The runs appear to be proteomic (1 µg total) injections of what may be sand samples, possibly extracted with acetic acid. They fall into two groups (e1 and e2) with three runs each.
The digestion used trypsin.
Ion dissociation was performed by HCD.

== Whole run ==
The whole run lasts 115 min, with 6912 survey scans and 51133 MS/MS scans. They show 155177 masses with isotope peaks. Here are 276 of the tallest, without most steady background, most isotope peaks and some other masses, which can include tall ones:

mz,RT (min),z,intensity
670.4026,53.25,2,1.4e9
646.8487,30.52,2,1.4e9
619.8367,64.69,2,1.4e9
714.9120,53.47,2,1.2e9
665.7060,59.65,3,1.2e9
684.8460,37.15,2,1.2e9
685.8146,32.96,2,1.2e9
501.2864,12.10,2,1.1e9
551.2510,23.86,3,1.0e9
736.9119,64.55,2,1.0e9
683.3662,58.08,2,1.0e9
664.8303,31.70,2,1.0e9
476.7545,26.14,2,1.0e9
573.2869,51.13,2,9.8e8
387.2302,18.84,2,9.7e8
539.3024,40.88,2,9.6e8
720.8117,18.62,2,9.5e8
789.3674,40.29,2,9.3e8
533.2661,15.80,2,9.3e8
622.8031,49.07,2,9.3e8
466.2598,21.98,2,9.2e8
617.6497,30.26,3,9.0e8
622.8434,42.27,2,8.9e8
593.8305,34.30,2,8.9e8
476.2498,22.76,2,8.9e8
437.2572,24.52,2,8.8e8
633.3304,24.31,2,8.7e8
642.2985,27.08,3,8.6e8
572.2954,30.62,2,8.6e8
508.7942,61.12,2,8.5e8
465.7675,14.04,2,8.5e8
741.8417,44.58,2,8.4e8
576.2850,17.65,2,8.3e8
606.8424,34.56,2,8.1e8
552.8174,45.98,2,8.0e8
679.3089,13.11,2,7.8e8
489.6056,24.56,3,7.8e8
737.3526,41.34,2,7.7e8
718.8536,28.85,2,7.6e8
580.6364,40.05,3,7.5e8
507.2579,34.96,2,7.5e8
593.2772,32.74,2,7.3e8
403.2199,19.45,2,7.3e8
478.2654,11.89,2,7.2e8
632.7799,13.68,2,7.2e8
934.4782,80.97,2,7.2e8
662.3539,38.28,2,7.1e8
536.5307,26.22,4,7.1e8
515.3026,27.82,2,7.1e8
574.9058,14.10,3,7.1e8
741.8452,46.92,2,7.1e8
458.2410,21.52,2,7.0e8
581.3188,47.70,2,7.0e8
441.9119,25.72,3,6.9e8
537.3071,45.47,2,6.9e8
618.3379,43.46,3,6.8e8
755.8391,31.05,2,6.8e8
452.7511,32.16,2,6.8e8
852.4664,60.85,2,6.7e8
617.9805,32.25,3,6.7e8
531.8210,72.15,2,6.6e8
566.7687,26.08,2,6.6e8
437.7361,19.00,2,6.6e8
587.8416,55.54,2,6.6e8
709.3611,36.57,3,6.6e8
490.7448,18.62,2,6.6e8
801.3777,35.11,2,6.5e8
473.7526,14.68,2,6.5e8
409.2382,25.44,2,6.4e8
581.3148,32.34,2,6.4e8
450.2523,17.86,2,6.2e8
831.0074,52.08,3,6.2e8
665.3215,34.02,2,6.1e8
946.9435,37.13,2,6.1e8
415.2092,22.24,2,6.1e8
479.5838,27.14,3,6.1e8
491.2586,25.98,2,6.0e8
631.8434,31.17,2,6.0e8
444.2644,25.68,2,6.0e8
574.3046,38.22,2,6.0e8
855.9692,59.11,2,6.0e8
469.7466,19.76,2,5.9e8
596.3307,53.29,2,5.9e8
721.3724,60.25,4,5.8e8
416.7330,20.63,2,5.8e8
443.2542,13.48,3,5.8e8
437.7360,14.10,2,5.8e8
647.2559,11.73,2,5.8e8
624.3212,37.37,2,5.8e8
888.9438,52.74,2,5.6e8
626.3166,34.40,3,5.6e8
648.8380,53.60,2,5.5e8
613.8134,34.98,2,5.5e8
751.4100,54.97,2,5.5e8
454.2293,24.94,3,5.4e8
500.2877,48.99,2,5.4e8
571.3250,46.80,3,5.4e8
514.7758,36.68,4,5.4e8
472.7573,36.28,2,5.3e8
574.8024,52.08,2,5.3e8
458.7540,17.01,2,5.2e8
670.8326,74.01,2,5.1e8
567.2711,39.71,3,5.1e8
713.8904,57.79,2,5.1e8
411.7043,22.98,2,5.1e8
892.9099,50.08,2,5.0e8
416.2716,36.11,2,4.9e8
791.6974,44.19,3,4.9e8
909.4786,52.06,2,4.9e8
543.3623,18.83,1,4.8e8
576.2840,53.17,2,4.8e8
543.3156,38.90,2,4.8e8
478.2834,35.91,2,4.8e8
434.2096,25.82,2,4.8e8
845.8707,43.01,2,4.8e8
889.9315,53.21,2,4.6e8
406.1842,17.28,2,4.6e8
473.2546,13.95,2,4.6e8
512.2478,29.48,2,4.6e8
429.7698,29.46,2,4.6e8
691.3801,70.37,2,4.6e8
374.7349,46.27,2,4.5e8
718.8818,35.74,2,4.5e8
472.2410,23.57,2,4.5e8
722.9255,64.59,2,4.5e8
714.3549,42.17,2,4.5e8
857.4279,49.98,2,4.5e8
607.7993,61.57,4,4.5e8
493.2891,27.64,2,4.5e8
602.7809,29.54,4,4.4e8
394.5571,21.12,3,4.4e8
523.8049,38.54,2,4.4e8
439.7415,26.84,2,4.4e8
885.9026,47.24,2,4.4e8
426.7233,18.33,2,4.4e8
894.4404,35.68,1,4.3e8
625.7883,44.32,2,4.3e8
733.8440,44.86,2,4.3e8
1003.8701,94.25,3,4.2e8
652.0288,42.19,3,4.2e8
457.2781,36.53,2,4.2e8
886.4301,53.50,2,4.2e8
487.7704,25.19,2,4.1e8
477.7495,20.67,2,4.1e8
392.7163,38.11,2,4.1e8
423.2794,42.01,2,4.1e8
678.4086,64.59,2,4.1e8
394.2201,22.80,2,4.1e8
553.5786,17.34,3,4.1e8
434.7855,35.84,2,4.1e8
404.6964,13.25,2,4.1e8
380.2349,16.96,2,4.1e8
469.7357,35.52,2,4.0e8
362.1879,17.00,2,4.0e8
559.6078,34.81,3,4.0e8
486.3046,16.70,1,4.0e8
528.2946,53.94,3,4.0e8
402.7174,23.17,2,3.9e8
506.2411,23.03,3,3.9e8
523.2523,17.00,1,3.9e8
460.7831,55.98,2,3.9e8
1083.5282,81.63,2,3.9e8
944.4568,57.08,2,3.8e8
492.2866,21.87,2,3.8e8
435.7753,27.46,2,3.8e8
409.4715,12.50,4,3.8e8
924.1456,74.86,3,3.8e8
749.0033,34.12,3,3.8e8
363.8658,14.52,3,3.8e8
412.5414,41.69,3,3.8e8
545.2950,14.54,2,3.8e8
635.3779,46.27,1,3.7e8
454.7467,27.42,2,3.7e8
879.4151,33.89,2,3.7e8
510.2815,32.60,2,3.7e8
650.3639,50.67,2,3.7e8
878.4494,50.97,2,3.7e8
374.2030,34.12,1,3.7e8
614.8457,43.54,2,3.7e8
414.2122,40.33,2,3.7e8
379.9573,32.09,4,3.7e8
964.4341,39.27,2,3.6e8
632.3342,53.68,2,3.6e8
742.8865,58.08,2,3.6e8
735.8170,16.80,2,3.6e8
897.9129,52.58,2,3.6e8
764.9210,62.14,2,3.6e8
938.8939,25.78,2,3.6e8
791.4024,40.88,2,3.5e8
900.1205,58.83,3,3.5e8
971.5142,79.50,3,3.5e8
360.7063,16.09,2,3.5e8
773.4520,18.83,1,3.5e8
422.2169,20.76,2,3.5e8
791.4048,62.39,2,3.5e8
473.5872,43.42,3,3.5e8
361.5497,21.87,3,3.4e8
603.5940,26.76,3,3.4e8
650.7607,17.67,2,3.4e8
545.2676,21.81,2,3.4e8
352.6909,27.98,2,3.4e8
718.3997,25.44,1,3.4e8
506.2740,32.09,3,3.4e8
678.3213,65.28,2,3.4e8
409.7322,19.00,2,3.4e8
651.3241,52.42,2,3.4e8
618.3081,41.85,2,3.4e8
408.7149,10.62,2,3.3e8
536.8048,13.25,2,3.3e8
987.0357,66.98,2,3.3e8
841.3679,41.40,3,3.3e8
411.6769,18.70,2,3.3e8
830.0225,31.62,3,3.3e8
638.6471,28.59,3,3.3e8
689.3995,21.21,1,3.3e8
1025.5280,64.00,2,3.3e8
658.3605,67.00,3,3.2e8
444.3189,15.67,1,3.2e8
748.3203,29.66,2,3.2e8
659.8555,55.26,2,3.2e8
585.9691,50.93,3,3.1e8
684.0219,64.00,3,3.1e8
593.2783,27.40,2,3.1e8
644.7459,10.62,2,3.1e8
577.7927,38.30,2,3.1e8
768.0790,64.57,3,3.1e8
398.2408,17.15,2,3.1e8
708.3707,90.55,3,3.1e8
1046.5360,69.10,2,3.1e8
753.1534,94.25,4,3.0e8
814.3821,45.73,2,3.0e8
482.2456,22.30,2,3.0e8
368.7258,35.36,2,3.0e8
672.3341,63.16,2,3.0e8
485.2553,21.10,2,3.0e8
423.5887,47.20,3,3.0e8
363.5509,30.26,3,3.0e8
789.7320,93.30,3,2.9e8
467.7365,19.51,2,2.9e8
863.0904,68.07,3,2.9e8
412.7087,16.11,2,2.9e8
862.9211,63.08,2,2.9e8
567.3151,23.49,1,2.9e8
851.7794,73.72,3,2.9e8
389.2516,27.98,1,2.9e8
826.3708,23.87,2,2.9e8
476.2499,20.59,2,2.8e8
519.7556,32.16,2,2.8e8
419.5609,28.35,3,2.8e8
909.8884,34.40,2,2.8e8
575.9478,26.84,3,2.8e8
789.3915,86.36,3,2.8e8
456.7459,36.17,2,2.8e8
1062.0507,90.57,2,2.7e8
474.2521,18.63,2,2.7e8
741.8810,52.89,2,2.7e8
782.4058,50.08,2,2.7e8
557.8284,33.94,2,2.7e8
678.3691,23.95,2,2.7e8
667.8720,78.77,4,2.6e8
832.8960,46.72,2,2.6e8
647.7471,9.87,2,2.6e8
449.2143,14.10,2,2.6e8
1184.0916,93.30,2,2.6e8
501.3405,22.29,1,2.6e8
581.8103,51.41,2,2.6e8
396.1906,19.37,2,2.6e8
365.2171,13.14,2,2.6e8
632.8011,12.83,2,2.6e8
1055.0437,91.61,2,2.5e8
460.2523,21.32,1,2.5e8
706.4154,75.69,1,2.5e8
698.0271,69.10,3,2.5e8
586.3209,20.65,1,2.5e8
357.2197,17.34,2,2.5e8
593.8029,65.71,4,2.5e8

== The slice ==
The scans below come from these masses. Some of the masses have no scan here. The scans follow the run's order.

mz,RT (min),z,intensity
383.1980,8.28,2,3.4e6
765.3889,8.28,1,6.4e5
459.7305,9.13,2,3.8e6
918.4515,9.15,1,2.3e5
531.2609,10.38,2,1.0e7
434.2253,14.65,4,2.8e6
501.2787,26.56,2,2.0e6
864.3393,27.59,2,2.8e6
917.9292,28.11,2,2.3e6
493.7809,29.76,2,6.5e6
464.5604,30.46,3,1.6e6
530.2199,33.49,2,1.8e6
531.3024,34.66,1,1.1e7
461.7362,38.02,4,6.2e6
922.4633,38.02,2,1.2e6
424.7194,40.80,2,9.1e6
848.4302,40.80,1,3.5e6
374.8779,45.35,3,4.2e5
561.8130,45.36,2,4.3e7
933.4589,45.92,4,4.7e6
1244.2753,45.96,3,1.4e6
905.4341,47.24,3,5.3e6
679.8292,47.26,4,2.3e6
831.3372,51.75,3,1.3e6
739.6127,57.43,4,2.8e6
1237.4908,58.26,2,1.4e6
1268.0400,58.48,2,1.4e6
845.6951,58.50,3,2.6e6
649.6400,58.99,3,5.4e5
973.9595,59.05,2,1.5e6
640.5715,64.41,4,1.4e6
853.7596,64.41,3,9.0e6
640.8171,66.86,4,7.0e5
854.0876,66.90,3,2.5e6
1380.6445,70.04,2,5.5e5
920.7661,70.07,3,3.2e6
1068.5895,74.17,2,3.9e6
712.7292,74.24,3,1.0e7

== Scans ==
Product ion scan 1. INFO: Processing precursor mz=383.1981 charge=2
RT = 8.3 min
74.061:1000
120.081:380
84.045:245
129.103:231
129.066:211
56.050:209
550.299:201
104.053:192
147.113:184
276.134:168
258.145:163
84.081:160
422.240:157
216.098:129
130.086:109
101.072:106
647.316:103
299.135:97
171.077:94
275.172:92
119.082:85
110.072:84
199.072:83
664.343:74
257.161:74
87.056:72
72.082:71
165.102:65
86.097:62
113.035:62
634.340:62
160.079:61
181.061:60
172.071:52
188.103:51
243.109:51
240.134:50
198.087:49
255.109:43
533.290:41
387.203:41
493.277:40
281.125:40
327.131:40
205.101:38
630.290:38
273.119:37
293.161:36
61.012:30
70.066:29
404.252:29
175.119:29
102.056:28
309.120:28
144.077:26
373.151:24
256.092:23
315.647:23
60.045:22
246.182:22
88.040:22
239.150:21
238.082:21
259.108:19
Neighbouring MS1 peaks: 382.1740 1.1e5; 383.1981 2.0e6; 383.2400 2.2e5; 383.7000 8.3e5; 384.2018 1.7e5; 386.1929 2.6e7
Sequence: TNGAFQK 99%
Peaks accounted for: a1 = 74.061, immonium Q-NH3 = 84.045, immonium K-NH3 = 84.081, immonium N = 87.056, immonium Q = 101.072, immonium F = 120.081, internal GA = 129.066, y1-H2O = 129.103, y1-NH3 = 130.086, internal NG-CO = 144.077, y1 = 147.113, internal NG = 172.071, a2 = 188.103, b2-H2O = 198.087, b2-NH3 = 199.072, b2 = 216.098, internal NGA = 243.109, b3-H2O = 255.109, b3-NH3 = 256.092, y2-H2O = 257.161, y2-NH3 = 258.145, b3 = 273.119, y2 = 275.172, internal FQ = 276.134, b4-NH3 = 327.131, y3 = 422.240, y4 = 493.277, y5 = 550.299, y6-NH3 = 647.316, y6 = 664.343

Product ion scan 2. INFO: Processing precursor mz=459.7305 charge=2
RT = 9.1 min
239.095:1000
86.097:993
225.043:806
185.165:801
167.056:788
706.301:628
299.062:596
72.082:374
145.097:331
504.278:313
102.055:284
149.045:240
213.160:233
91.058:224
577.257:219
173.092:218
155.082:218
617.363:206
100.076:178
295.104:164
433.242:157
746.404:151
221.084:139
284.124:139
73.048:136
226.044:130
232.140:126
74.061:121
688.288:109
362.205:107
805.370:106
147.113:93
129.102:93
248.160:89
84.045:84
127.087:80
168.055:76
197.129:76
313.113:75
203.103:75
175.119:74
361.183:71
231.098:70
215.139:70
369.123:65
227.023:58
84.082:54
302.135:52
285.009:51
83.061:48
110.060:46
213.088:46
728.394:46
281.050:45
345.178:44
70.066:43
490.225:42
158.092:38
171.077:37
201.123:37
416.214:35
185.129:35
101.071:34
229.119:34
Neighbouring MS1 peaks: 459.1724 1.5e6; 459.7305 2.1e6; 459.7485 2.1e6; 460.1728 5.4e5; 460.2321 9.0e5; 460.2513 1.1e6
Sequence: LVESEEGR 98%
Peaks accounted for: immonium V = 72.082, immonium E-H2O = 84.045, immonium L/I = 86.097, immonium E = 102.055, y1-NH3 = 158.092, y1 = 175.119, a2 = 185.165, b2 = 213.160, y2 = 232.140, y3 = 361.183, y4 = 490.225, y5 = 577.257, y6-H2O = 688.288, y6 = 706.301, y7 = 805.370

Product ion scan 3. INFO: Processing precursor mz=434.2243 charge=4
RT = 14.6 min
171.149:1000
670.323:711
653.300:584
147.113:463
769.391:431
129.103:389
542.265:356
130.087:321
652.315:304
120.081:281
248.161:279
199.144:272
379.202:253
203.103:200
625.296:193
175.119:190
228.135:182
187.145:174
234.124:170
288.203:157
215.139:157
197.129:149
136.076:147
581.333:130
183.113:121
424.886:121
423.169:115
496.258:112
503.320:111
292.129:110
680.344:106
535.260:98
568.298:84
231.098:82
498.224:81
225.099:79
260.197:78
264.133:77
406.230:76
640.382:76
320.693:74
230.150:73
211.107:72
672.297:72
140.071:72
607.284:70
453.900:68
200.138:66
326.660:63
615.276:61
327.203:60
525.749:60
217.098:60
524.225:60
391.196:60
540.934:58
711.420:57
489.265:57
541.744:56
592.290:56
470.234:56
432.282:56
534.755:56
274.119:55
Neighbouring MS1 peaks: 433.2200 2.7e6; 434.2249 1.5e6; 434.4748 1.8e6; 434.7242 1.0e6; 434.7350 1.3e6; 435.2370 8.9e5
Sequence: LNFSHGTHEAHAATIK 99%
Peaks accounted for: immonium F = 120.081, y1-H2O = 129.103, y1-NH3 = 130.087, y1 = 147.113, a2 = 200.138, b2-NH3 = 211.107, b2 = 228.135, y2 = 260.197, y6 2+ = 320.693, y11 3+ = 379.202, y12 3+ = 424.886, y4 = 432.282, y13 3+ = 453.900, y9 2+ = 489.265, y5 = 503.320, y15 3+ = 540.934, y11 2+ = 568.298, b11-H2O 2+ = 607.284, y6 = 640.382, y13 2+ = 680.344, y7 = 711.420

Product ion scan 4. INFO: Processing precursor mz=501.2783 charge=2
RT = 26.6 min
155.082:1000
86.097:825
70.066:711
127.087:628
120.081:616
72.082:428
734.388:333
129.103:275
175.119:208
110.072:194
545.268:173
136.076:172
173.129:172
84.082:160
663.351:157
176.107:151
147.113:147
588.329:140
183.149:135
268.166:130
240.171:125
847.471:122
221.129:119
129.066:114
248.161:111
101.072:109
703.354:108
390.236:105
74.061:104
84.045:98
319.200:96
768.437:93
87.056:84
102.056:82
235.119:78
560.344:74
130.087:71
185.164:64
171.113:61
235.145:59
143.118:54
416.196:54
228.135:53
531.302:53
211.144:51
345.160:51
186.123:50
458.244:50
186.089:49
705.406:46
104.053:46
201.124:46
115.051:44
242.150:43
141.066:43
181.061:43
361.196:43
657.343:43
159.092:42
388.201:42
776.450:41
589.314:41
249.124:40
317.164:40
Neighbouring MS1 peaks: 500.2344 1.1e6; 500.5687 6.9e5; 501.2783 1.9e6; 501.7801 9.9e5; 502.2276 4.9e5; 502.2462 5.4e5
Sequence: GPIACGIAATK 99%
Peaks accounted for: immonium P = 70.066, immonium T = 74.061, immonium K-NH3 = 84.082, immonium L/I = 86.097, a2 = 127.087, y1-H2O = 129.103, y1-NH3 = 130.087, internal GI-CO = 143.118, y1 = 147.113, b2 = 155.082, internal GI = 171.113, internal PI-CO = 183.149, internal PI = 211.144, a3 = 240.171, internal GIA = 242.150, y2 = 248.161, b3 = 268.166, y3 = 319.200, internal IACG = 345.160, y4 = 390.236, y6 = 560.344, y7 = 663.351, y8 = 734.388, y9 = 847.471

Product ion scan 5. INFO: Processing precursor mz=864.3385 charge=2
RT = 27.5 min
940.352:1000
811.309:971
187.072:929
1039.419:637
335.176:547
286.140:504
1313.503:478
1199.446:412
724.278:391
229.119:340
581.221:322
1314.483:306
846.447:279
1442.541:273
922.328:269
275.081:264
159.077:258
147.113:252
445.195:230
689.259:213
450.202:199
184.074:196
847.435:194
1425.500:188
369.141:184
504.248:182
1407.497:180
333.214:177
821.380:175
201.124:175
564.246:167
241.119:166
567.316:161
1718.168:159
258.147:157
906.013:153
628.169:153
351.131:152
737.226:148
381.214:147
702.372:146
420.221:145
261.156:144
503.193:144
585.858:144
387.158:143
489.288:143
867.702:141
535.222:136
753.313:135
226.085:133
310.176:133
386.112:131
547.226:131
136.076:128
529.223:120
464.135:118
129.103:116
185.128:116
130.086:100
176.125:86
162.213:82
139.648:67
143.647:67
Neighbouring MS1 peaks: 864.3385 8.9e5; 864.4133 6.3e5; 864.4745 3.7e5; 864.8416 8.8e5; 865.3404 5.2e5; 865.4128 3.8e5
Sequence: DAVENC(+57.02)VESC(+57.02)NDGMK 99%
Peaks accounted for: y1-H2O = 129.103, y1-NH3 = 130.086, y1 = 147.113, a2 = 159.077, b2 = 187.072, internal VE-CO = 201.124, internal VE = 229.119, a3 = 258.147, internal NC(+57.02) = 275.081, b3 = 286.140, y3 = 335.176, y4 = 450.202, internal VENC(+57.02) = 503.193, b5 = 529.223, y5-NH3 = 547.226, y5 = 564.246, b6 = 689.259, y6 = 724.278, y7 = 811.309, y8 = 940.352, y9 = 1039.419, y10 = 1199.446, y11 = 1313.503, y12-NH3 = 1425.500, y12 = 1442.541

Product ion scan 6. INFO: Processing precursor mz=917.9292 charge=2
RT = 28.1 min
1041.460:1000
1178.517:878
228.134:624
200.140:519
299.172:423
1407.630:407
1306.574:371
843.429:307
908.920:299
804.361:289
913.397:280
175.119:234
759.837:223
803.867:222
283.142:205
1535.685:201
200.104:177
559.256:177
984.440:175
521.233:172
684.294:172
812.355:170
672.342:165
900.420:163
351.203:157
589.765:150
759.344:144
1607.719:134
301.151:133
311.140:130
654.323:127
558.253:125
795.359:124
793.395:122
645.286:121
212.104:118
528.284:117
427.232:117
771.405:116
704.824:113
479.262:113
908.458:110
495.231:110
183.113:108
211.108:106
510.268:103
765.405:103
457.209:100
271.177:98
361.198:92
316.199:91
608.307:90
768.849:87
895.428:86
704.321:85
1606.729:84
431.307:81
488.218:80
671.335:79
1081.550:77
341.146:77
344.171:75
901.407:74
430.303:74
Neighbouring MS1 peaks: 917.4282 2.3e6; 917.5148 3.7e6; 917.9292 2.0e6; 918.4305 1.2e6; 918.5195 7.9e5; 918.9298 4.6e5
Sequence: NLAQTQHGATQYC(+57.02)WR as its M+1 isotope 99%
Peaks accounted for: y1 = 175.119, internal AQ = 200.104, a2 = 200.140, b2-NH3 = 211.108, b2 = 228.134, a3 = 271.177, internal AQT-H2O = 283.142, b3 = 299.172, internal AQT = 301.151, y2-NH3 = 344.171, y2 = 361.198, b4 = 427.232, internal QTQH = 495.231, b5-H2O = 510.268, y3 = 521.233, b5 = 528.284, y9 2+ = 589.765, y10-NH3 2+ = 645.286, y4 = 684.294, y11 2+ = 704.321, y11 2+ isotope = 704.824, y12-H2O 2+ = 759.344, y12-NH3 2+ = 759.837, a7 = 765.405, b7 = 793.395, y13-NH3 2+ = 795.359, y13 2+ = 803.867, y13 2+ isotope = 804.361, y5 = 812.355, precursor-NH3 2+ = 908.920, y6 = 913.397, y7 = 984.440, y8 = 1041.460, y9 = 1178.517, y10 = 1306.574, y11 = 1407.630, y12 = 1535.685, y13 = 1606.729, y13 isotope = 1607.719

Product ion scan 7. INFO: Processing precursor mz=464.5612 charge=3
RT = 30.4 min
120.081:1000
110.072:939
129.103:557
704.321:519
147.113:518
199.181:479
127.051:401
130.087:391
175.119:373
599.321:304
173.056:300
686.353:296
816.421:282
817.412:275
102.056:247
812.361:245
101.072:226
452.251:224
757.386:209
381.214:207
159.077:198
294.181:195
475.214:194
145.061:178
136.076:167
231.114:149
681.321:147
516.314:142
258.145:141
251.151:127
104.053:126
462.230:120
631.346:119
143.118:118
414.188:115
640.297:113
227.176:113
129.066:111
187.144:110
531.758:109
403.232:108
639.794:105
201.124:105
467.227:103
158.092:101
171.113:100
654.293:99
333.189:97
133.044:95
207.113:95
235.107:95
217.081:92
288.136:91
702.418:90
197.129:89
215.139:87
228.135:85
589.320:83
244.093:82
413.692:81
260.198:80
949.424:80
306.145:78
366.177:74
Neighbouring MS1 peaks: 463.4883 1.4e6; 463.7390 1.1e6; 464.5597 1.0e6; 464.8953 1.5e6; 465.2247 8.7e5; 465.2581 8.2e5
Sequence: ITDLHMSNGFEK 99%
Peaks accounted for: immonium E = 102.056, immonium M = 104.053, immonium H = 110.072, immonium F = 120.081, y1-H2O = 129.103, y1-NH3 = 130.087, y1 = 147.113, a2 = 187.144, b2-H2O = 197.129, b2 = 215.139, y2-H2O = 258.145, internal DLH = 366.177, internal TDLH = 467.227, y8 2+ = 475.214, y9 2+ = 531.758, y11 2+ = 639.794, y11 2+ isotope = 640.297, y6 = 681.321, y7 = 812.361, y8 = 949.424

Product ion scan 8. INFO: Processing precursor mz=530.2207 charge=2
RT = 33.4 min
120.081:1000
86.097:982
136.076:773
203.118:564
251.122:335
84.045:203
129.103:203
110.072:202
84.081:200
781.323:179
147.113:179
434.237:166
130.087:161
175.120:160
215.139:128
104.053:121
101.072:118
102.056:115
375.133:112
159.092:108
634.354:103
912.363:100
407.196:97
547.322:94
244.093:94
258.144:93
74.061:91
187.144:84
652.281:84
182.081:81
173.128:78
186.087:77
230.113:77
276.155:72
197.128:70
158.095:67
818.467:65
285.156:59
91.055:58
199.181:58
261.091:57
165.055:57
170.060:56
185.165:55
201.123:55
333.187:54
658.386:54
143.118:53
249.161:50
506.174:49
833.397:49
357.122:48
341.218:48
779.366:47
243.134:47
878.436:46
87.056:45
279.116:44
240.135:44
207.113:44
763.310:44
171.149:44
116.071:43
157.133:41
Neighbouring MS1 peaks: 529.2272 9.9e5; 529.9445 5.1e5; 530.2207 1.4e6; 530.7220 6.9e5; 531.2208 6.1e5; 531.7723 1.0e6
Sequence: FMENMMEK 99%
Peaks accounted for: immonium E-H2O = 84.045, immonium K-NH3 = 84.081, immonium N = 87.056, immonium E = 102.056, immonium M = 104.053, immonium F = 120.081, y1-H2O = 129.103, y1-NH3 = 130.087, y1 = 147.113, a2 = 251.122, y2-H2O = 258.144, y2 = 276.155, b2 = 279.116, internal MEN-H2O = 357.122, internal MEN = 375.133, y3 = 407.196, internal MENM = 506.174, y5 = 652.281, y6-H2O = 763.310, y6 = 781.323, y7 = 912.363

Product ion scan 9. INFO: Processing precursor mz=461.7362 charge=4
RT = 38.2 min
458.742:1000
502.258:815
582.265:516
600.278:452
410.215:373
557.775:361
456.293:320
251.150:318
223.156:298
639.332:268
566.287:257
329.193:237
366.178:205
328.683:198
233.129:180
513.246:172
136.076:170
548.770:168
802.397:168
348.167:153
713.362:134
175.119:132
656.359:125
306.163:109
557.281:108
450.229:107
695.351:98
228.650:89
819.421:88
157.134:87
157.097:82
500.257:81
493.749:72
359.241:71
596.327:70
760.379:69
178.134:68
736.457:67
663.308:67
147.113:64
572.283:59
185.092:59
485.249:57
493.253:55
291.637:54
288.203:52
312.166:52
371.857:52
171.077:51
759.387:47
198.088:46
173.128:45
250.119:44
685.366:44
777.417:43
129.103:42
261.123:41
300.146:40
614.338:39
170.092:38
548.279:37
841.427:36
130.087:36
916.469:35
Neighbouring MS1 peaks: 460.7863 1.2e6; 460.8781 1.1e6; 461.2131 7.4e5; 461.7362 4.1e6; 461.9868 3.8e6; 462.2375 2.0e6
Sequence: HIDFSLQSPYGGGRPGR 99%
Peaks accounted for: immonium Y = 136.076, internal SP-CO = 157.097, y1 = 175.119, internal SP = 185.092, a2 = 223.156, internal PY-CO = 233.129, b2 = 251.150, internal PY = 261.123, b5-H2O 2+ = 291.637, y9 3+ = 306.163, y3-NH3 = 312.166, y7 2+ = 328.683, y3 = 329.193, b3-H2O = 348.167, b3 = 366.178, y8 2+ = 410.215, y9-NH3 2+ = 450.229, y9 2+ = 458.742, a4 = 485.249, y10-H2O 2+ = 493.253, y10-NH3 2+ = 493.749, y10 2+ = 502.258, b4 = 513.246, y11-NH3 2+ = 557.775, y11 2+ = 566.287, a5 = 572.283, b5-H2O = 582.265, b5 = 600.278, y7-NH3 = 639.332, y7 = 656.359, a6 = 685.366, b6-H2O = 695.351, b6 = 713.362, y8-NH3 = 802.397, y8 = 819.421, b7 = 841.427, y9 = 916.469

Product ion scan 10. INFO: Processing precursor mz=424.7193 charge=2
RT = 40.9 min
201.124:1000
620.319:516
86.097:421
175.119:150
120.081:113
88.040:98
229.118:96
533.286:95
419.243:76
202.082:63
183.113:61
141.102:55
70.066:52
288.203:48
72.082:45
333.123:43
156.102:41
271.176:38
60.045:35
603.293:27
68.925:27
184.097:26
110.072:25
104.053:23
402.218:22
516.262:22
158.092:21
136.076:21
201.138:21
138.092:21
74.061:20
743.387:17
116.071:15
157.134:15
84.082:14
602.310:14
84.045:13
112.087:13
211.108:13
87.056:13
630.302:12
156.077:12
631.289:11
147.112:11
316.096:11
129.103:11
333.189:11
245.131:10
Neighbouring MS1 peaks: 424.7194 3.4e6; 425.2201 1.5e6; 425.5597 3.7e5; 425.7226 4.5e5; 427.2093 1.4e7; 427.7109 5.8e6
Sequence: DLSNMLR 99%
Peaks accounted for: immonium S = 60.045, immonium L/I = 86.097, immonium N = 87.056, a1 = 88.040, immonium M = 104.053, immonium R-NH3 = 112.087, y1-NH3 = 158.092, y1 = 175.119, a2 = 201.124, internal SN = 202.082, b2-H2O = 211.108, b2 = 229.118, internal ML = 245.131, y2-NH3 = 271.176, y2 = 288.203, internal SNM = 333.123, y3-NH3 = 402.218, y3 = 419.243, y4-NH3 = 516.262, y4 = 533.286, y5-H2O = 602.310, y5-NH3 = 603.293, y5 = 620.319

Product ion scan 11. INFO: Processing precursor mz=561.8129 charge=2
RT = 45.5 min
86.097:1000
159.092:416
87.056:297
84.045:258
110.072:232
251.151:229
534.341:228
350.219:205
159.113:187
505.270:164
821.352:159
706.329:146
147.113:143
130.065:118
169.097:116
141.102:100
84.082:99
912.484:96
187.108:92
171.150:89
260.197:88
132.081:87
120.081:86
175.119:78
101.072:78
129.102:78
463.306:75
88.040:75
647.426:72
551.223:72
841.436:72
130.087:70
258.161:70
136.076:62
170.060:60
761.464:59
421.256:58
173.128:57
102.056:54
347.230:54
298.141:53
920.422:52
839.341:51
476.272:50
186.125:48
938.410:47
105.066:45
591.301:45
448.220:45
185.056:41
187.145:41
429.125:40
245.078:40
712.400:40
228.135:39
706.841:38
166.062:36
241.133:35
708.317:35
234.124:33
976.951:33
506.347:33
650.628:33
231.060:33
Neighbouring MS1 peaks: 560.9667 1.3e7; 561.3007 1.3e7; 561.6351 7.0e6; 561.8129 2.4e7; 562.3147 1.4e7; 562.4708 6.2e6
Sequence: IPAEVSEHLK 90%
Peaks accounted for: immonium E-H2O = 84.045, immonium K-NH3 = 84.082, immonium L/I = 86.097, immonium E = 102.056, immonium H = 110.072, y1-H2O = 129.102, y1-NH3 = 130.087, y1 = 147.113, y2 = 260.197, internal PAE = 298.141, y9 2+ = 505.270, y6 = 712.400, y7 = 841.436, y8 = 912.484

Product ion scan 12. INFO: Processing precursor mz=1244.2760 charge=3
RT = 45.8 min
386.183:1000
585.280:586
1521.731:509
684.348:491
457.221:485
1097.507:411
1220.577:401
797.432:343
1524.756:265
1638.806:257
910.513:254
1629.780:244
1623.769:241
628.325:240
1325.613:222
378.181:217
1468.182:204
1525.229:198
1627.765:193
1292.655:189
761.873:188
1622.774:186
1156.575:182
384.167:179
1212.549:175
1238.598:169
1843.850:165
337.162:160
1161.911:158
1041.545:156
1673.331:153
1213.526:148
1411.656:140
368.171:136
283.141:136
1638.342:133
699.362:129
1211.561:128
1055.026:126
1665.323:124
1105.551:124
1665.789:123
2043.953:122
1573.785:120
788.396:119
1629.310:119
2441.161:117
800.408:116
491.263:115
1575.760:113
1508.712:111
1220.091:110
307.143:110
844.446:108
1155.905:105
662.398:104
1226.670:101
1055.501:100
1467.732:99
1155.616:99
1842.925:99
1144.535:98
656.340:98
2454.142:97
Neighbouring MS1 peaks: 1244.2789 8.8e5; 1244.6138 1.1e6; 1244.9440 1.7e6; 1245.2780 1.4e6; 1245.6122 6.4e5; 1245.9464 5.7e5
Sequence: TFHAQVIIMNHPGQISNGYTPVLDC(+57.02)HTAHIAC(+57.02)K 99%
Peaks accounted for: internal PGQ = 283.141, y2 = 307.143, internal HAQ = 337.162, b3-H2O = 368.171, y3 = 378.181, b3 = 386.183, b4 = 457.221, y4 = 491.263, b5 = 585.280, y5 = 628.325, b6 = 684.348, y6 = 699.362, b7 = 797.432, y7 = 800.408, b15 2+ = 844.446, b8 = 910.513, b9 = 1041.545, b19 2+ = 1055.026, y9 = 1097.507, b20 2+ = 1105.551, b10 = 1155.616, y22-NH3 2+ = 1211.561, y10 = 1212.549, y22 2+ = 1220.091, precursor-NH3 3+ = 1238.598, b11 = 1292.655, y11 = 1325.613, y13 = 1521.731, y28 2+ = 1573.785, y14 = 1622.774, y14 isotope = 1623.769, y29-NH3 2+ = 1629.310, y30 2+ = 1673.331, y18 = 2043.953

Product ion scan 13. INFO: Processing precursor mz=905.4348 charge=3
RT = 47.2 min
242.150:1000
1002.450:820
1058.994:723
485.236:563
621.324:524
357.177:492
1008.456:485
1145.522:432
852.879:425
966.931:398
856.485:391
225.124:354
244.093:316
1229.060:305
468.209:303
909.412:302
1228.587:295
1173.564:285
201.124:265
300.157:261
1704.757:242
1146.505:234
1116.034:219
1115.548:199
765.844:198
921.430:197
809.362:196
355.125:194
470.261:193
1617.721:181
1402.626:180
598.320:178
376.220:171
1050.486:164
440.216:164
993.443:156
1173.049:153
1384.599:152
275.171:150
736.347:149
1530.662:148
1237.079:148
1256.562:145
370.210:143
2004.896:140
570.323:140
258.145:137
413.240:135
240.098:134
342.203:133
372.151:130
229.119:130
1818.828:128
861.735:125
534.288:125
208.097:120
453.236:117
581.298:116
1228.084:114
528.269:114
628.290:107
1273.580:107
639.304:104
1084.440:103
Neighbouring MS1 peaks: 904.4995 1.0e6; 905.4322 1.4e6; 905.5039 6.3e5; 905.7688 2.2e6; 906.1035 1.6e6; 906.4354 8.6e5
Sequence: LQQDIIADISSGAEQHSGQDSGTTQK 99%
Peaks accounted for: internal IS = 201.124, b2-NH3 = 225.124, internal DI = 229.119, b2 = 242.150, internal QD = 244.093, y2-NH3 = 258.145, y2 = 275.171, internal IAD = 300.157, internal DII = 342.203, internal QDI = 357.177, b3 = 370.210, internal QQD = 372.151, y3 = 376.220, internal DIIA = 413.240, b4-NH3 = 468.209, internal QDII = 470.261, b4 = 485.236, y5 = 534.288, a5 = 570.323, b5-NH3 = 581.298, b5 = 598.320, y6 = 621.324, y12-H2O 2+ = 628.290, y7 = 736.347, y15 2+ = 765.844, y16 2+ = 809.362, y17 2+ = 852.879, y18 2+ = 909.412, y9 = 921.430, y19 2+ = 966.931, y20-H2O 2+ = 993.443, y20 2+ = 1002.450, y10 = 1008.456, y21-NH3 2+ = 1050.486, y21 2+ = 1058.994, y22 2+ = 1115.548, y11 = 1145.522, y23 2+ = 1173.049, y24-H2O 2+ = 1228.084, y24-H2O 2+ isotope = 1228.587, y24 2+ = 1237.079, y12-NH3 = 1256.562, y12 = 1273.580, y13-H2O = 1384.599, y13 = 1402.626, y16 = 1617.721, y17 = 1704.757

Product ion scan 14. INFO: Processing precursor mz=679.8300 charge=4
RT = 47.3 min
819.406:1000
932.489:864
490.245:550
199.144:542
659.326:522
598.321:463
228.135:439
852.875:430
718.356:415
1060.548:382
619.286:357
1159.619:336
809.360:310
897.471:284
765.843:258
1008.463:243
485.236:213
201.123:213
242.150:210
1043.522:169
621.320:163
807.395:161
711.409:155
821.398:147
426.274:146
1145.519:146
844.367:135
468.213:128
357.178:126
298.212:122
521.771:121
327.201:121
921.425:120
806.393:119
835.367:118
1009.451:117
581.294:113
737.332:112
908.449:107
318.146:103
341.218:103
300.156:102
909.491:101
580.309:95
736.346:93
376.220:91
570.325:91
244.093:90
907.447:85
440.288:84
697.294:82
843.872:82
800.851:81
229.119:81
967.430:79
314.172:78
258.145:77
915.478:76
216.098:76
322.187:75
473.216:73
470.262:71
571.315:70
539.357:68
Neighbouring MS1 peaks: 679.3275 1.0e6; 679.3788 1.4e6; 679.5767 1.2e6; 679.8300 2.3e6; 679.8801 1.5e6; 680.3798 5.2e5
Sequence: LQQDIIADISSGAEQHSGQDSGTTQK as its M+2 isotope 99%
Peaks accounted for: internal SGA = 216.098, b2 = 242.150, y2-NH3 = 258.145, internal IIA = 298.212, internal IAD = 300.156, internal QDI = 357.178, y3 = 376.220, y13 3+ = 468.213, internal QDII = 470.262, b4 = 485.236, a5 = 570.325, b5-H2O = 580.309, b5-NH3 = 581.294, b5 = 598.321, y6 = 621.320, b6 = 711.409, y7 = 736.346, y14 2+ = 737.332, y15 2+ = 765.843, y16-NH3 2+ = 800.851, y16 2+ = 809.360, y17-H2O 2+ = 843.872, y17-NH3 2+ = 844.367, y17 2+ = 852.875, b8 = 897.471, y9 = 921.425, y10 = 1008.463, y11 = 1145.519

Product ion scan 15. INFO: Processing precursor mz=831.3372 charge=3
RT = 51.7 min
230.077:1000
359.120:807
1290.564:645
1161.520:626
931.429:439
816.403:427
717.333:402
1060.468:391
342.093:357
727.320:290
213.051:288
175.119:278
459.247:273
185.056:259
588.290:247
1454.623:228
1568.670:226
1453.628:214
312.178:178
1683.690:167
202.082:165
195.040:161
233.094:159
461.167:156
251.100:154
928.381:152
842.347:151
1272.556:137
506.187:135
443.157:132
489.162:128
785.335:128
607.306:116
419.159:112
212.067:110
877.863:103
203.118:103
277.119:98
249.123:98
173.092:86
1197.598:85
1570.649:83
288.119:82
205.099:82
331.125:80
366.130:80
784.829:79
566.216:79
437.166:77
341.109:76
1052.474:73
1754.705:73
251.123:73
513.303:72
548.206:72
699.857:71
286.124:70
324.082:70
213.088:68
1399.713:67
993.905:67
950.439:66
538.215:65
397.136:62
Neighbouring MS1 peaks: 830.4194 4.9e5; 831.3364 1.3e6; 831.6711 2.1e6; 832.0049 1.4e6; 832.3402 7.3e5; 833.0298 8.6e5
Sequence: DNEFMTADN(+0.98)YETEDVEEFHR 99%
Peaks accounted for: internal TA = 173.092, y1 = 175.119, a2 = 202.082, internal MT-CO = 205.099, b2-H2O = 212.067, b2-NH3 = 213.051, b2 = 230.077, internal MT = 233.094, internal EF-CO = 249.123, internal EF = 277.119, internal TAD = 288.119, y2 = 312.178, a3 = 331.125, b3-H2O = 341.109, b3-NH3 = 342.093, b3 = 359.120, internal MTAD = 419.159, y3 = 459.247, b4-NH3 = 489.162, b4 = 506.187, y4 = 588.290, y5 = 717.333, y11 2+ = 727.320, y12 2+ = 784.829, y12 2+ isotope = 785.335, y6 = 816.403, y13 2+ = 842.347, y14 2+ = 877.863, y15 2+ = 928.381, y7 = 931.429, y16 2+ = 993.905, y8 = 1060.468, y9 = 1161.520, y10-H2O = 1272.556, y10 = 1290.564, y11 = 1453.628, y11 isotope = 1454.623, y13 = 1683.690, y14 = 1754.705

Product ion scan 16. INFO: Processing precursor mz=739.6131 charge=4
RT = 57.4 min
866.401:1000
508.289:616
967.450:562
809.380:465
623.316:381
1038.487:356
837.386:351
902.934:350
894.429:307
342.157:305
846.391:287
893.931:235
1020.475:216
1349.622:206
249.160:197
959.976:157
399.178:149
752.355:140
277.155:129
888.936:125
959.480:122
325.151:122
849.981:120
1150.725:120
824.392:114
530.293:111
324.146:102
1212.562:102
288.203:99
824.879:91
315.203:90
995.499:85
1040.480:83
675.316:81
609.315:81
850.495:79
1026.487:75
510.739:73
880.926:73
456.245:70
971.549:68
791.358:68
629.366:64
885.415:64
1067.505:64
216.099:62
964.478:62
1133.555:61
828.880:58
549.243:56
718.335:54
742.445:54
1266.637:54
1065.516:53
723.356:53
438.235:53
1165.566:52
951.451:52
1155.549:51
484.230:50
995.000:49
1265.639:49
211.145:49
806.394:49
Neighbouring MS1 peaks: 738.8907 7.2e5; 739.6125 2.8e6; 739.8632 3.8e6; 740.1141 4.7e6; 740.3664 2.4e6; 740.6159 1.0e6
Sequence: GHFGPINTMAWHPSGTIIATGGEDGYIR 99%
Peaks accounted for: internal PI = 211.145, internal NT = 216.099, internal YI-CO = 249.160, internal YI = 277.155, y2 = 288.203, b3-H2O = 324.146, b3 = 342.157, b4 = 399.178, internal PSGTI = 456.245, y9 2+ = 484.230, y4 = 508.289, y10-H2O 2+ = 510.739, b6 = 609.315, y5 = 623.316, b12 2+ = 675.316, b7 = 723.356, y6 = 752.355, b8-H2O = 806.394, y7 = 809.380, b16-H2O 2+ = 837.386, b16 2+ = 846.391, y8 = 866.401, b17-H2O 2+ = 893.931, b17-NH3 2+ = 894.429, b17 2+ = 902.934, b18 2+ = 959.480, b18 2+ isotope = 959.976, y9 = 967.450, b19 2+ = 995.000, b19 2+ isotope = 995.499, y10-H2O = 1020.475, b10 = 1026.487, y10 = 1038.487, b21-NH3 2+ = 1065.516, y11-H2O = 1133.555, b11 = 1212.562, b12 = 1349.622

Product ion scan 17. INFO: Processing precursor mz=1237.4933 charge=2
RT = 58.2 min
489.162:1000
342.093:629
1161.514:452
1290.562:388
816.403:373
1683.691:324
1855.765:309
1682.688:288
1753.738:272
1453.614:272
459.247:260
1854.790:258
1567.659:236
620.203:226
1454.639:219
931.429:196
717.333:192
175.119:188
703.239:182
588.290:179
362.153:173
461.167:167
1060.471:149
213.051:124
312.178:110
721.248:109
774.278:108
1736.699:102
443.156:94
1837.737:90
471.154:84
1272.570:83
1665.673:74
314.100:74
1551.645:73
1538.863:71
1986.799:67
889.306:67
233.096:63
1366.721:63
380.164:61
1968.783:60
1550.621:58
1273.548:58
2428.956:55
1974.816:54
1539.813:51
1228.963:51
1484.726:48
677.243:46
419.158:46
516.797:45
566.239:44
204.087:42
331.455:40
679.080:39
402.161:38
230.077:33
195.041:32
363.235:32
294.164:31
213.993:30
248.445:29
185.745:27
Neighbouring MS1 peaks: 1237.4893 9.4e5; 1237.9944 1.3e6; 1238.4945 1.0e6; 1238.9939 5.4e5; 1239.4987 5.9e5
Against scan 15, this peptide measures about 18.02 Da lighter. Recurring here: scan 15's y4, y5, y6, y7, y8, y9, y10 and y11.
Sequence: DN(-17.03)EFMTADNYETEDVEEFHR 70%
Peaks accounted for: y1 = 175.119, b2-H2O = 195.041, b2 = 213.051, internal DN = 230.077, internal MT = 233.096, y2 = 312.178, a3 = 314.100, b3 = 342.093, internal FMT-H2O = 362.153, internal FMT = 380.164, internal TADN = 402.161, internal MTAD = 419.158, y3 = 459.247, a4 = 461.167, b4-H2O = 471.154, b4 = 489.162, y4 = 588.290, b5 = 620.203, b6-H2O = 703.239, y5 = 717.333, b6 = 721.248, b7-H2O = 774.278, y6 = 816.403, b8-H2O = 889.306, y7 = 931.429, y8 = 1060.471, y9 = 1161.514, y10 = 1290.562, y11 = 1453.614, y12 = 1567.659, y13-NH3 = 1665.673, y13 = 1682.688, y13 isotope = 1683.691, y14-NH3 = 1736.699, y14 = 1753.738, y15 = 1854.790, y16-NH3 = 1968.783

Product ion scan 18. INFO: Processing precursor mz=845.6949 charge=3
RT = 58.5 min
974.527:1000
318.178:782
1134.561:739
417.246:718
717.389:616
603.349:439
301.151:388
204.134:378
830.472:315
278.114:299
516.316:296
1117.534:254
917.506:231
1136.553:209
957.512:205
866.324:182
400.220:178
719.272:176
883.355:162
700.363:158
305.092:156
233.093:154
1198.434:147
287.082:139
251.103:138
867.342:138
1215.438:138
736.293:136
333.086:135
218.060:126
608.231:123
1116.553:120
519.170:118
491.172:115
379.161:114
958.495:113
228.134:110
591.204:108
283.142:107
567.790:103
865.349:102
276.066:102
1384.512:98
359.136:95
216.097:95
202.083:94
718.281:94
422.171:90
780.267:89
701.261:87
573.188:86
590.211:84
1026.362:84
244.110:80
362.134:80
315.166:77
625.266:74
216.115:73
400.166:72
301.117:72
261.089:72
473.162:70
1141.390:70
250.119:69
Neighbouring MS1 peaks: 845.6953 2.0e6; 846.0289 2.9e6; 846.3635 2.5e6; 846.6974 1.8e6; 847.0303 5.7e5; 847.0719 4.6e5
Sequence: YNTGGDQFC(+57.02)DGWC(+57.02)GSLNSVVNGK 99%
Peaks accounted for: internal NS = 202.083, y2 = 204.134, internal NT = 216.097, internal GW-CO = 216.115, internal C(+57.02)G = 218.060, internal LN = 228.134, internal GW = 244.110, a2 = 250.119, b2-NH3 = 261.089, internal C(+57.02)D = 276.066, b2 = 278.114, internal C(+57.02)GS-H2O = 287.082, internal GDQ = 301.117, y3-NH3 = 301.151, internal C(+57.02)GS = 305.092, internal SLN = 315.166, y3 = 318.178, internal C(+57.02)DG = 333.086, internal DGW = 359.136, b3-NH3 = 362.134, b3 = 379.161, y4-NH3 = 400.220, y4 = 417.246, internal WC(+57.02)GS = 491.172, y5 = 516.316, internal C(+57.02)DGW = 519.170, y11 2+ = 567.790, b6-NH3 = 591.204, y6 = 603.349, b6 = 608.231, y7-NH3 = 700.363, y7 = 717.389, b7-H2O = 718.281, b7-NH3 = 719.272, b7 = 736.293, y8 = 830.472, b8-H2O = 865.349, b8-NH3 = 866.324, b8 = 883.355, y9 = 917.506, y10-NH3 = 957.512, y10 = 974.527, b9-NH3 = 1026.362, y11-H2O = 1116.553, y11-NH3 = 1117.534, y11 = 1134.561, b10-NH3 = 1141.390, b11 = 1215.438

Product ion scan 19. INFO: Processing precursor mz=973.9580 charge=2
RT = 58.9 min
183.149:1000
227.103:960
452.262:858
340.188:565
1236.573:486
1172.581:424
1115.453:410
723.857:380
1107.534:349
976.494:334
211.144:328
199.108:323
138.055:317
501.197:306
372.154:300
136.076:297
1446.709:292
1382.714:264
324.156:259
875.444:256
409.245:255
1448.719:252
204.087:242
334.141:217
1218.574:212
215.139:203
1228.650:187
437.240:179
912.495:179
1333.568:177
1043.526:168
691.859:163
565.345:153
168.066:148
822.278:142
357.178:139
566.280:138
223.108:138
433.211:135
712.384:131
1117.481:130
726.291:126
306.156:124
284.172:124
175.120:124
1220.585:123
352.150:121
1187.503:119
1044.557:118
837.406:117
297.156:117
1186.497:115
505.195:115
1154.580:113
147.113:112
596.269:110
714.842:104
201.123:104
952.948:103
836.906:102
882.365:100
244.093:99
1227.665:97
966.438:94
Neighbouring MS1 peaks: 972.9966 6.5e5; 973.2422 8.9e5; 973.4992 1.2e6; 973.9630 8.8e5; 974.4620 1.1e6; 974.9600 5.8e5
Sequence: (-17.03)-QYPEPIEMTYM(+15.99)LPAHK 99%
Peaks accounted for: immonium Y = 136.076, y1 = 147.113, y2 = 284.172, internal PAH = 306.156, internal PEP = 324.156, internal EPI = 340.188, b3 = 372.154, internal PEPI = 437.240, y4 = 452.262, b4 = 501.197, y5 = 565.345, internal PEPIE = 566.280, y12-CH4SO 2+ = 691.859, y6 = 712.384, y12 2+ = 723.857, y14 2+ = 836.906, y14 2+ isotope = 837.406, y7 = 875.444, y8-CH4SO = 912.495, y8 = 976.494, y9-CH4SO = 1043.526, y9 = 1107.534, y10-CH4SO = 1172.581, y10-H2O = 1218.574, y10 = 1236.573, y12-CH4SO = 1382.714, y12 = 1446.709

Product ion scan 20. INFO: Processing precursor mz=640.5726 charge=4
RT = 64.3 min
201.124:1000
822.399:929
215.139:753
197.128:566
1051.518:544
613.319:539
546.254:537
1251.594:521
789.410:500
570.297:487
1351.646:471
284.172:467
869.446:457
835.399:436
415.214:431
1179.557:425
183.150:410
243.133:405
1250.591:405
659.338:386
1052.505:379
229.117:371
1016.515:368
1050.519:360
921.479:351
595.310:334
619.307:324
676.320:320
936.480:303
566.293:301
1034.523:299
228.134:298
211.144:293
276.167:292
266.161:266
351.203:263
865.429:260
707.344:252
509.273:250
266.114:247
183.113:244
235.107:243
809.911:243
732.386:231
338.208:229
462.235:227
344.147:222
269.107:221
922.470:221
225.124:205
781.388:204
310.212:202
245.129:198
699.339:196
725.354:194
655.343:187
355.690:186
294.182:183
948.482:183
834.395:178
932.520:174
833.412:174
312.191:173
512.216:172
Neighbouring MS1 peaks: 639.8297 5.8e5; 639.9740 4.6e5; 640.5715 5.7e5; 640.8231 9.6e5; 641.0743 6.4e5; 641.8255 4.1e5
Sequence: ELLNGQSAQGPLTAEEVYLMMHK 99%
Peaks accounted for: a2 = 215.139, b2-H2O = 225.124, b2 = 243.133, y2-H2O = 266.161, y2 = 284.172, internal PLT-H2O = 294.182, internal PLT = 312.191, b3-H2O = 338.208, y3 = 415.214, b5-H2O = 509.273, y4 = 546.254, b6 = 655.343, y5 = 659.338, y11 2+ = 676.320, b7-NH3 = 725.354, y13 2+ = 781.388, y14 2+ = 809.911, y6 = 822.399, y15-NH3 2+ = 865.429, y7 = 921.479, y8 = 1050.519, y9 = 1179.557, y10 = 1250.591, y10 isotope = 1251.594, y11 = 1351.646

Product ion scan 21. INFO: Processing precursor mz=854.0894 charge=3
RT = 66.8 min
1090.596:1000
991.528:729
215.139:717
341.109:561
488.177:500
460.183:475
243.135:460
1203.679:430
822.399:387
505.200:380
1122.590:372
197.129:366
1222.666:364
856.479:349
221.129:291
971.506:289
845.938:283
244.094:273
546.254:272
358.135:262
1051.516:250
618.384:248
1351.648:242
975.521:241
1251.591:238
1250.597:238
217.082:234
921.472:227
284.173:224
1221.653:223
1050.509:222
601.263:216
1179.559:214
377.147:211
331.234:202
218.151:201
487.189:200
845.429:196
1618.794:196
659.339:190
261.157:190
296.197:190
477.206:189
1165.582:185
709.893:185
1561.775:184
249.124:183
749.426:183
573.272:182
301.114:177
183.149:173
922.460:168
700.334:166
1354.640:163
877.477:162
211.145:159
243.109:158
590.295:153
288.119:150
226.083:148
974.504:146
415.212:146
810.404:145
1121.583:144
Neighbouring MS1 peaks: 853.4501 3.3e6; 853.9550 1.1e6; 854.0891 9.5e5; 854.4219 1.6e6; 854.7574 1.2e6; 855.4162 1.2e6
Relative to scan 20, the neutral mass is about 0.99 Da heavier. Shared peaks include that scan's y4, y5, y6, y7, y8, y9, y10 and y11.
Sequence: ELLN(+0.98)GQSAQGPLTAEEVYLMMHK 85%
Peaks accounted for: a2 = 215.139, b2 = 243.135, y2 = 284.173, internal N(+0.98)GQ = 301.114, y3 = 415.212, y4 = 546.254, y5 = 659.339, y6 = 822.399, y7 = 921.472, y8 = 1050.509, y8 isotope = 1051.516, y9 = 1179.559, y10 = 1250.597, y10 isotope = 1251.591, y11 = 1351.648, y13 = 1561.775, y14 = 1618.794

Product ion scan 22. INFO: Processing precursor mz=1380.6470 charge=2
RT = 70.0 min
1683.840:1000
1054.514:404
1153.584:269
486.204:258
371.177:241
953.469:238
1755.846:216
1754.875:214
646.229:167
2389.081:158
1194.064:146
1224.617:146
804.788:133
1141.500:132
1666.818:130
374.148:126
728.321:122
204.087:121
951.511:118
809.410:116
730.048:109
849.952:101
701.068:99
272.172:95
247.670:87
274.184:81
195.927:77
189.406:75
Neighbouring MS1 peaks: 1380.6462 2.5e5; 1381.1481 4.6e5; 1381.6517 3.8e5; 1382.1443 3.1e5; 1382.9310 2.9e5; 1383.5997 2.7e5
Sequence: VNC(+57.02)PLC(+57.02)DFAPFSQAVTGSGNQYSIK 90%
Peaks accounted for: internal C(+57.02)PL = 371.177, b3 = 374.148, internal PLC(+57.02)D = 486.204, y7 = 809.410, y9 = 953.469, y10 = 1054.514, y11 = 1153.584, y22 2+ = 1194.064, y12 = 1224.617, y16-NH3 = 1666.818, y16 = 1683.840, y17 = 1754.875

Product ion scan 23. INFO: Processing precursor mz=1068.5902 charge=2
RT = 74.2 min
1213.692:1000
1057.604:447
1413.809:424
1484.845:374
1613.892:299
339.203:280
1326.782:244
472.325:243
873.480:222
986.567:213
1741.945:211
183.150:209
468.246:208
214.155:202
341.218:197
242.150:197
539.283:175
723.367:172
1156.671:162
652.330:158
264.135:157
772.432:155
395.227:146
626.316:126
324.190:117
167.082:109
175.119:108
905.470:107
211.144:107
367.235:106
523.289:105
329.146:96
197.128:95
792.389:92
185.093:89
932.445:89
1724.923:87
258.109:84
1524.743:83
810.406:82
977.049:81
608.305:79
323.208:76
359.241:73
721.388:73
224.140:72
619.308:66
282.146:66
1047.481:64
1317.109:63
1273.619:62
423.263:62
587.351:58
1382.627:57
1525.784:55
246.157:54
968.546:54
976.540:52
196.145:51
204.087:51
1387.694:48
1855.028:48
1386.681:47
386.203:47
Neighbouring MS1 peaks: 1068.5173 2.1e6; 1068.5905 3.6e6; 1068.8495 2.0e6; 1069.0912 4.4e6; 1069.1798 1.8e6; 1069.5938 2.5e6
Sequence: PSPIQEASIGVALTGQDILAR 99%
Peaks accounted for: b2-H2O = 167.082, y1 = 175.119, internal PI-CO = 183.150, b2 = 185.093, internal PI = 211.144, internal IQ-CO = 214.155, internal IQ = 242.150, y2 = 246.157, internal QE = 258.109, b3-H2O = 264.135, b3 = 282.146, internal QEA = 329.146, internal PIQ = 339.203, internal IGVA = 341.218, y3 = 359.241, a4 = 367.235, b4 = 395.227, internal PIQE = 468.246, y4 = 472.325, b5 = 523.289, internal PIQEA = 539.283, y5 = 587.351, internal PIQEAS = 626.316, b6 = 652.330, b7 = 723.367, y7 = 772.432, b8-H2O = 792.389, b8 = 810.406, y8 = 873.480, b9-H2O = 905.470, y9-H2O = 968.546, y19 2+ = 976.540, y19 2+ isotope = 977.049, y9 = 986.567, y10 = 1057.604, y11 = 1156.671, y12 = 1213.692, y13 = 1326.782, y14 = 1413.809, y15 = 1484.845, y16 = 1613.892, y17-NH3 = 1724.923, y17 = 1741.945, y18 = 1855.028

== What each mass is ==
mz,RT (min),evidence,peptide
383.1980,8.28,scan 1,TNGAFQK
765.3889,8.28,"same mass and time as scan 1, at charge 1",TNGAFQK
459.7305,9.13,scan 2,LVESEEGR
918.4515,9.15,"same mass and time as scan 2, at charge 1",LVESEEGR
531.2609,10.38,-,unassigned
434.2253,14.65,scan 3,LNFSHGTHEAHAATIK
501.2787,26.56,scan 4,GPIACGIAATK
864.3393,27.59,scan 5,DAVENC(+57.02)VESC(+57.02)NDGMK
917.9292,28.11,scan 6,NLAQTQHGATQYC(+57.02)WR as its M+1 isotope
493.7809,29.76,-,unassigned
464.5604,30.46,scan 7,ITDLHMSNGFEK
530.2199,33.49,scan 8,FMENMMEK
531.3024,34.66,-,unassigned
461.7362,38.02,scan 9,HIDFSLQSPYGGGRPGR
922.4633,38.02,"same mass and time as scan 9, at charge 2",HIDFSLQSPYGGGRPGR
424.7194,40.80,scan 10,DLSNMLR
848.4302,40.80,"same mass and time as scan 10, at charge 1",DLSNMLR
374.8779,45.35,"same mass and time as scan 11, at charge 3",IPAEVSEHLK
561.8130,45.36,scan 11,IPAEVSEHLK
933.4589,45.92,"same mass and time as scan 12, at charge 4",TFHAQVIIMNHPGQISNGYTPVLDC(+57.02)HTAHIAC(+57.02)K
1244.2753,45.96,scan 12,TFHAQVIIMNHPGQISNGYTPVLDC(+57.02)HTAHIAC(+57.02)K
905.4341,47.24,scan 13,LQQDIIADISSGAEQHSGQDSGTTQK
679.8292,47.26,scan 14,LQQDIIADISSGAEQHSGQDSGTTQK as its M+2 isotope
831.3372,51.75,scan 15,DNEFMTADN(+0.98)YETEDVEEFHR
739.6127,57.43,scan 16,GHFGPINTMAWHPSGTIIATGGEDGYIR
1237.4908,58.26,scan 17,DN(-17.03)EFMTADNYETEDVEEFHR (uncertain)
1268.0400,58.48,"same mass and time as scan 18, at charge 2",YNTGGDQFC(+57.02)DGWC(+57.02)GSLNSVVNGK
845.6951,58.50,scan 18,YNTGGDQFC(+57.02)DGWC(+57.02)GSLNSVVNGK
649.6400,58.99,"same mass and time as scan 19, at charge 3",(-17.03)-QYPEPIEMTYM(+15.99)LPAHK
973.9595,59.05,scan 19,(-17.03)-QYPEPIEMTYM(+15.99)LPAHK
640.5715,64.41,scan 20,ELLNGQSAQGPLTAEEVYLMMHK
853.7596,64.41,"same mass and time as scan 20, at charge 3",ELLNGQSAQGPLTAEEVYLMMHK
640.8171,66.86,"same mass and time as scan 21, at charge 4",ELLN(+0.98)GQSAQGPLTAEEVYLMMHK
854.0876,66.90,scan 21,ELLN(+0.98)GQSAQGPLTAEEVYLMMHK
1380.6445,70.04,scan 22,VNC(+57.02)PLC(+57.02)DFAPFSQAVTGSGNQYSIK
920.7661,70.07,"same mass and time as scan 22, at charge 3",VNC(+57.02)PLC(+57.02)DFAPFSQAVTGSGNQYSIK
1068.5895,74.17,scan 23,PSPIQEASIGVALTGQDILAR
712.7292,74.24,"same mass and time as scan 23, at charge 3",PSPIQEASIGVALTGQDILAR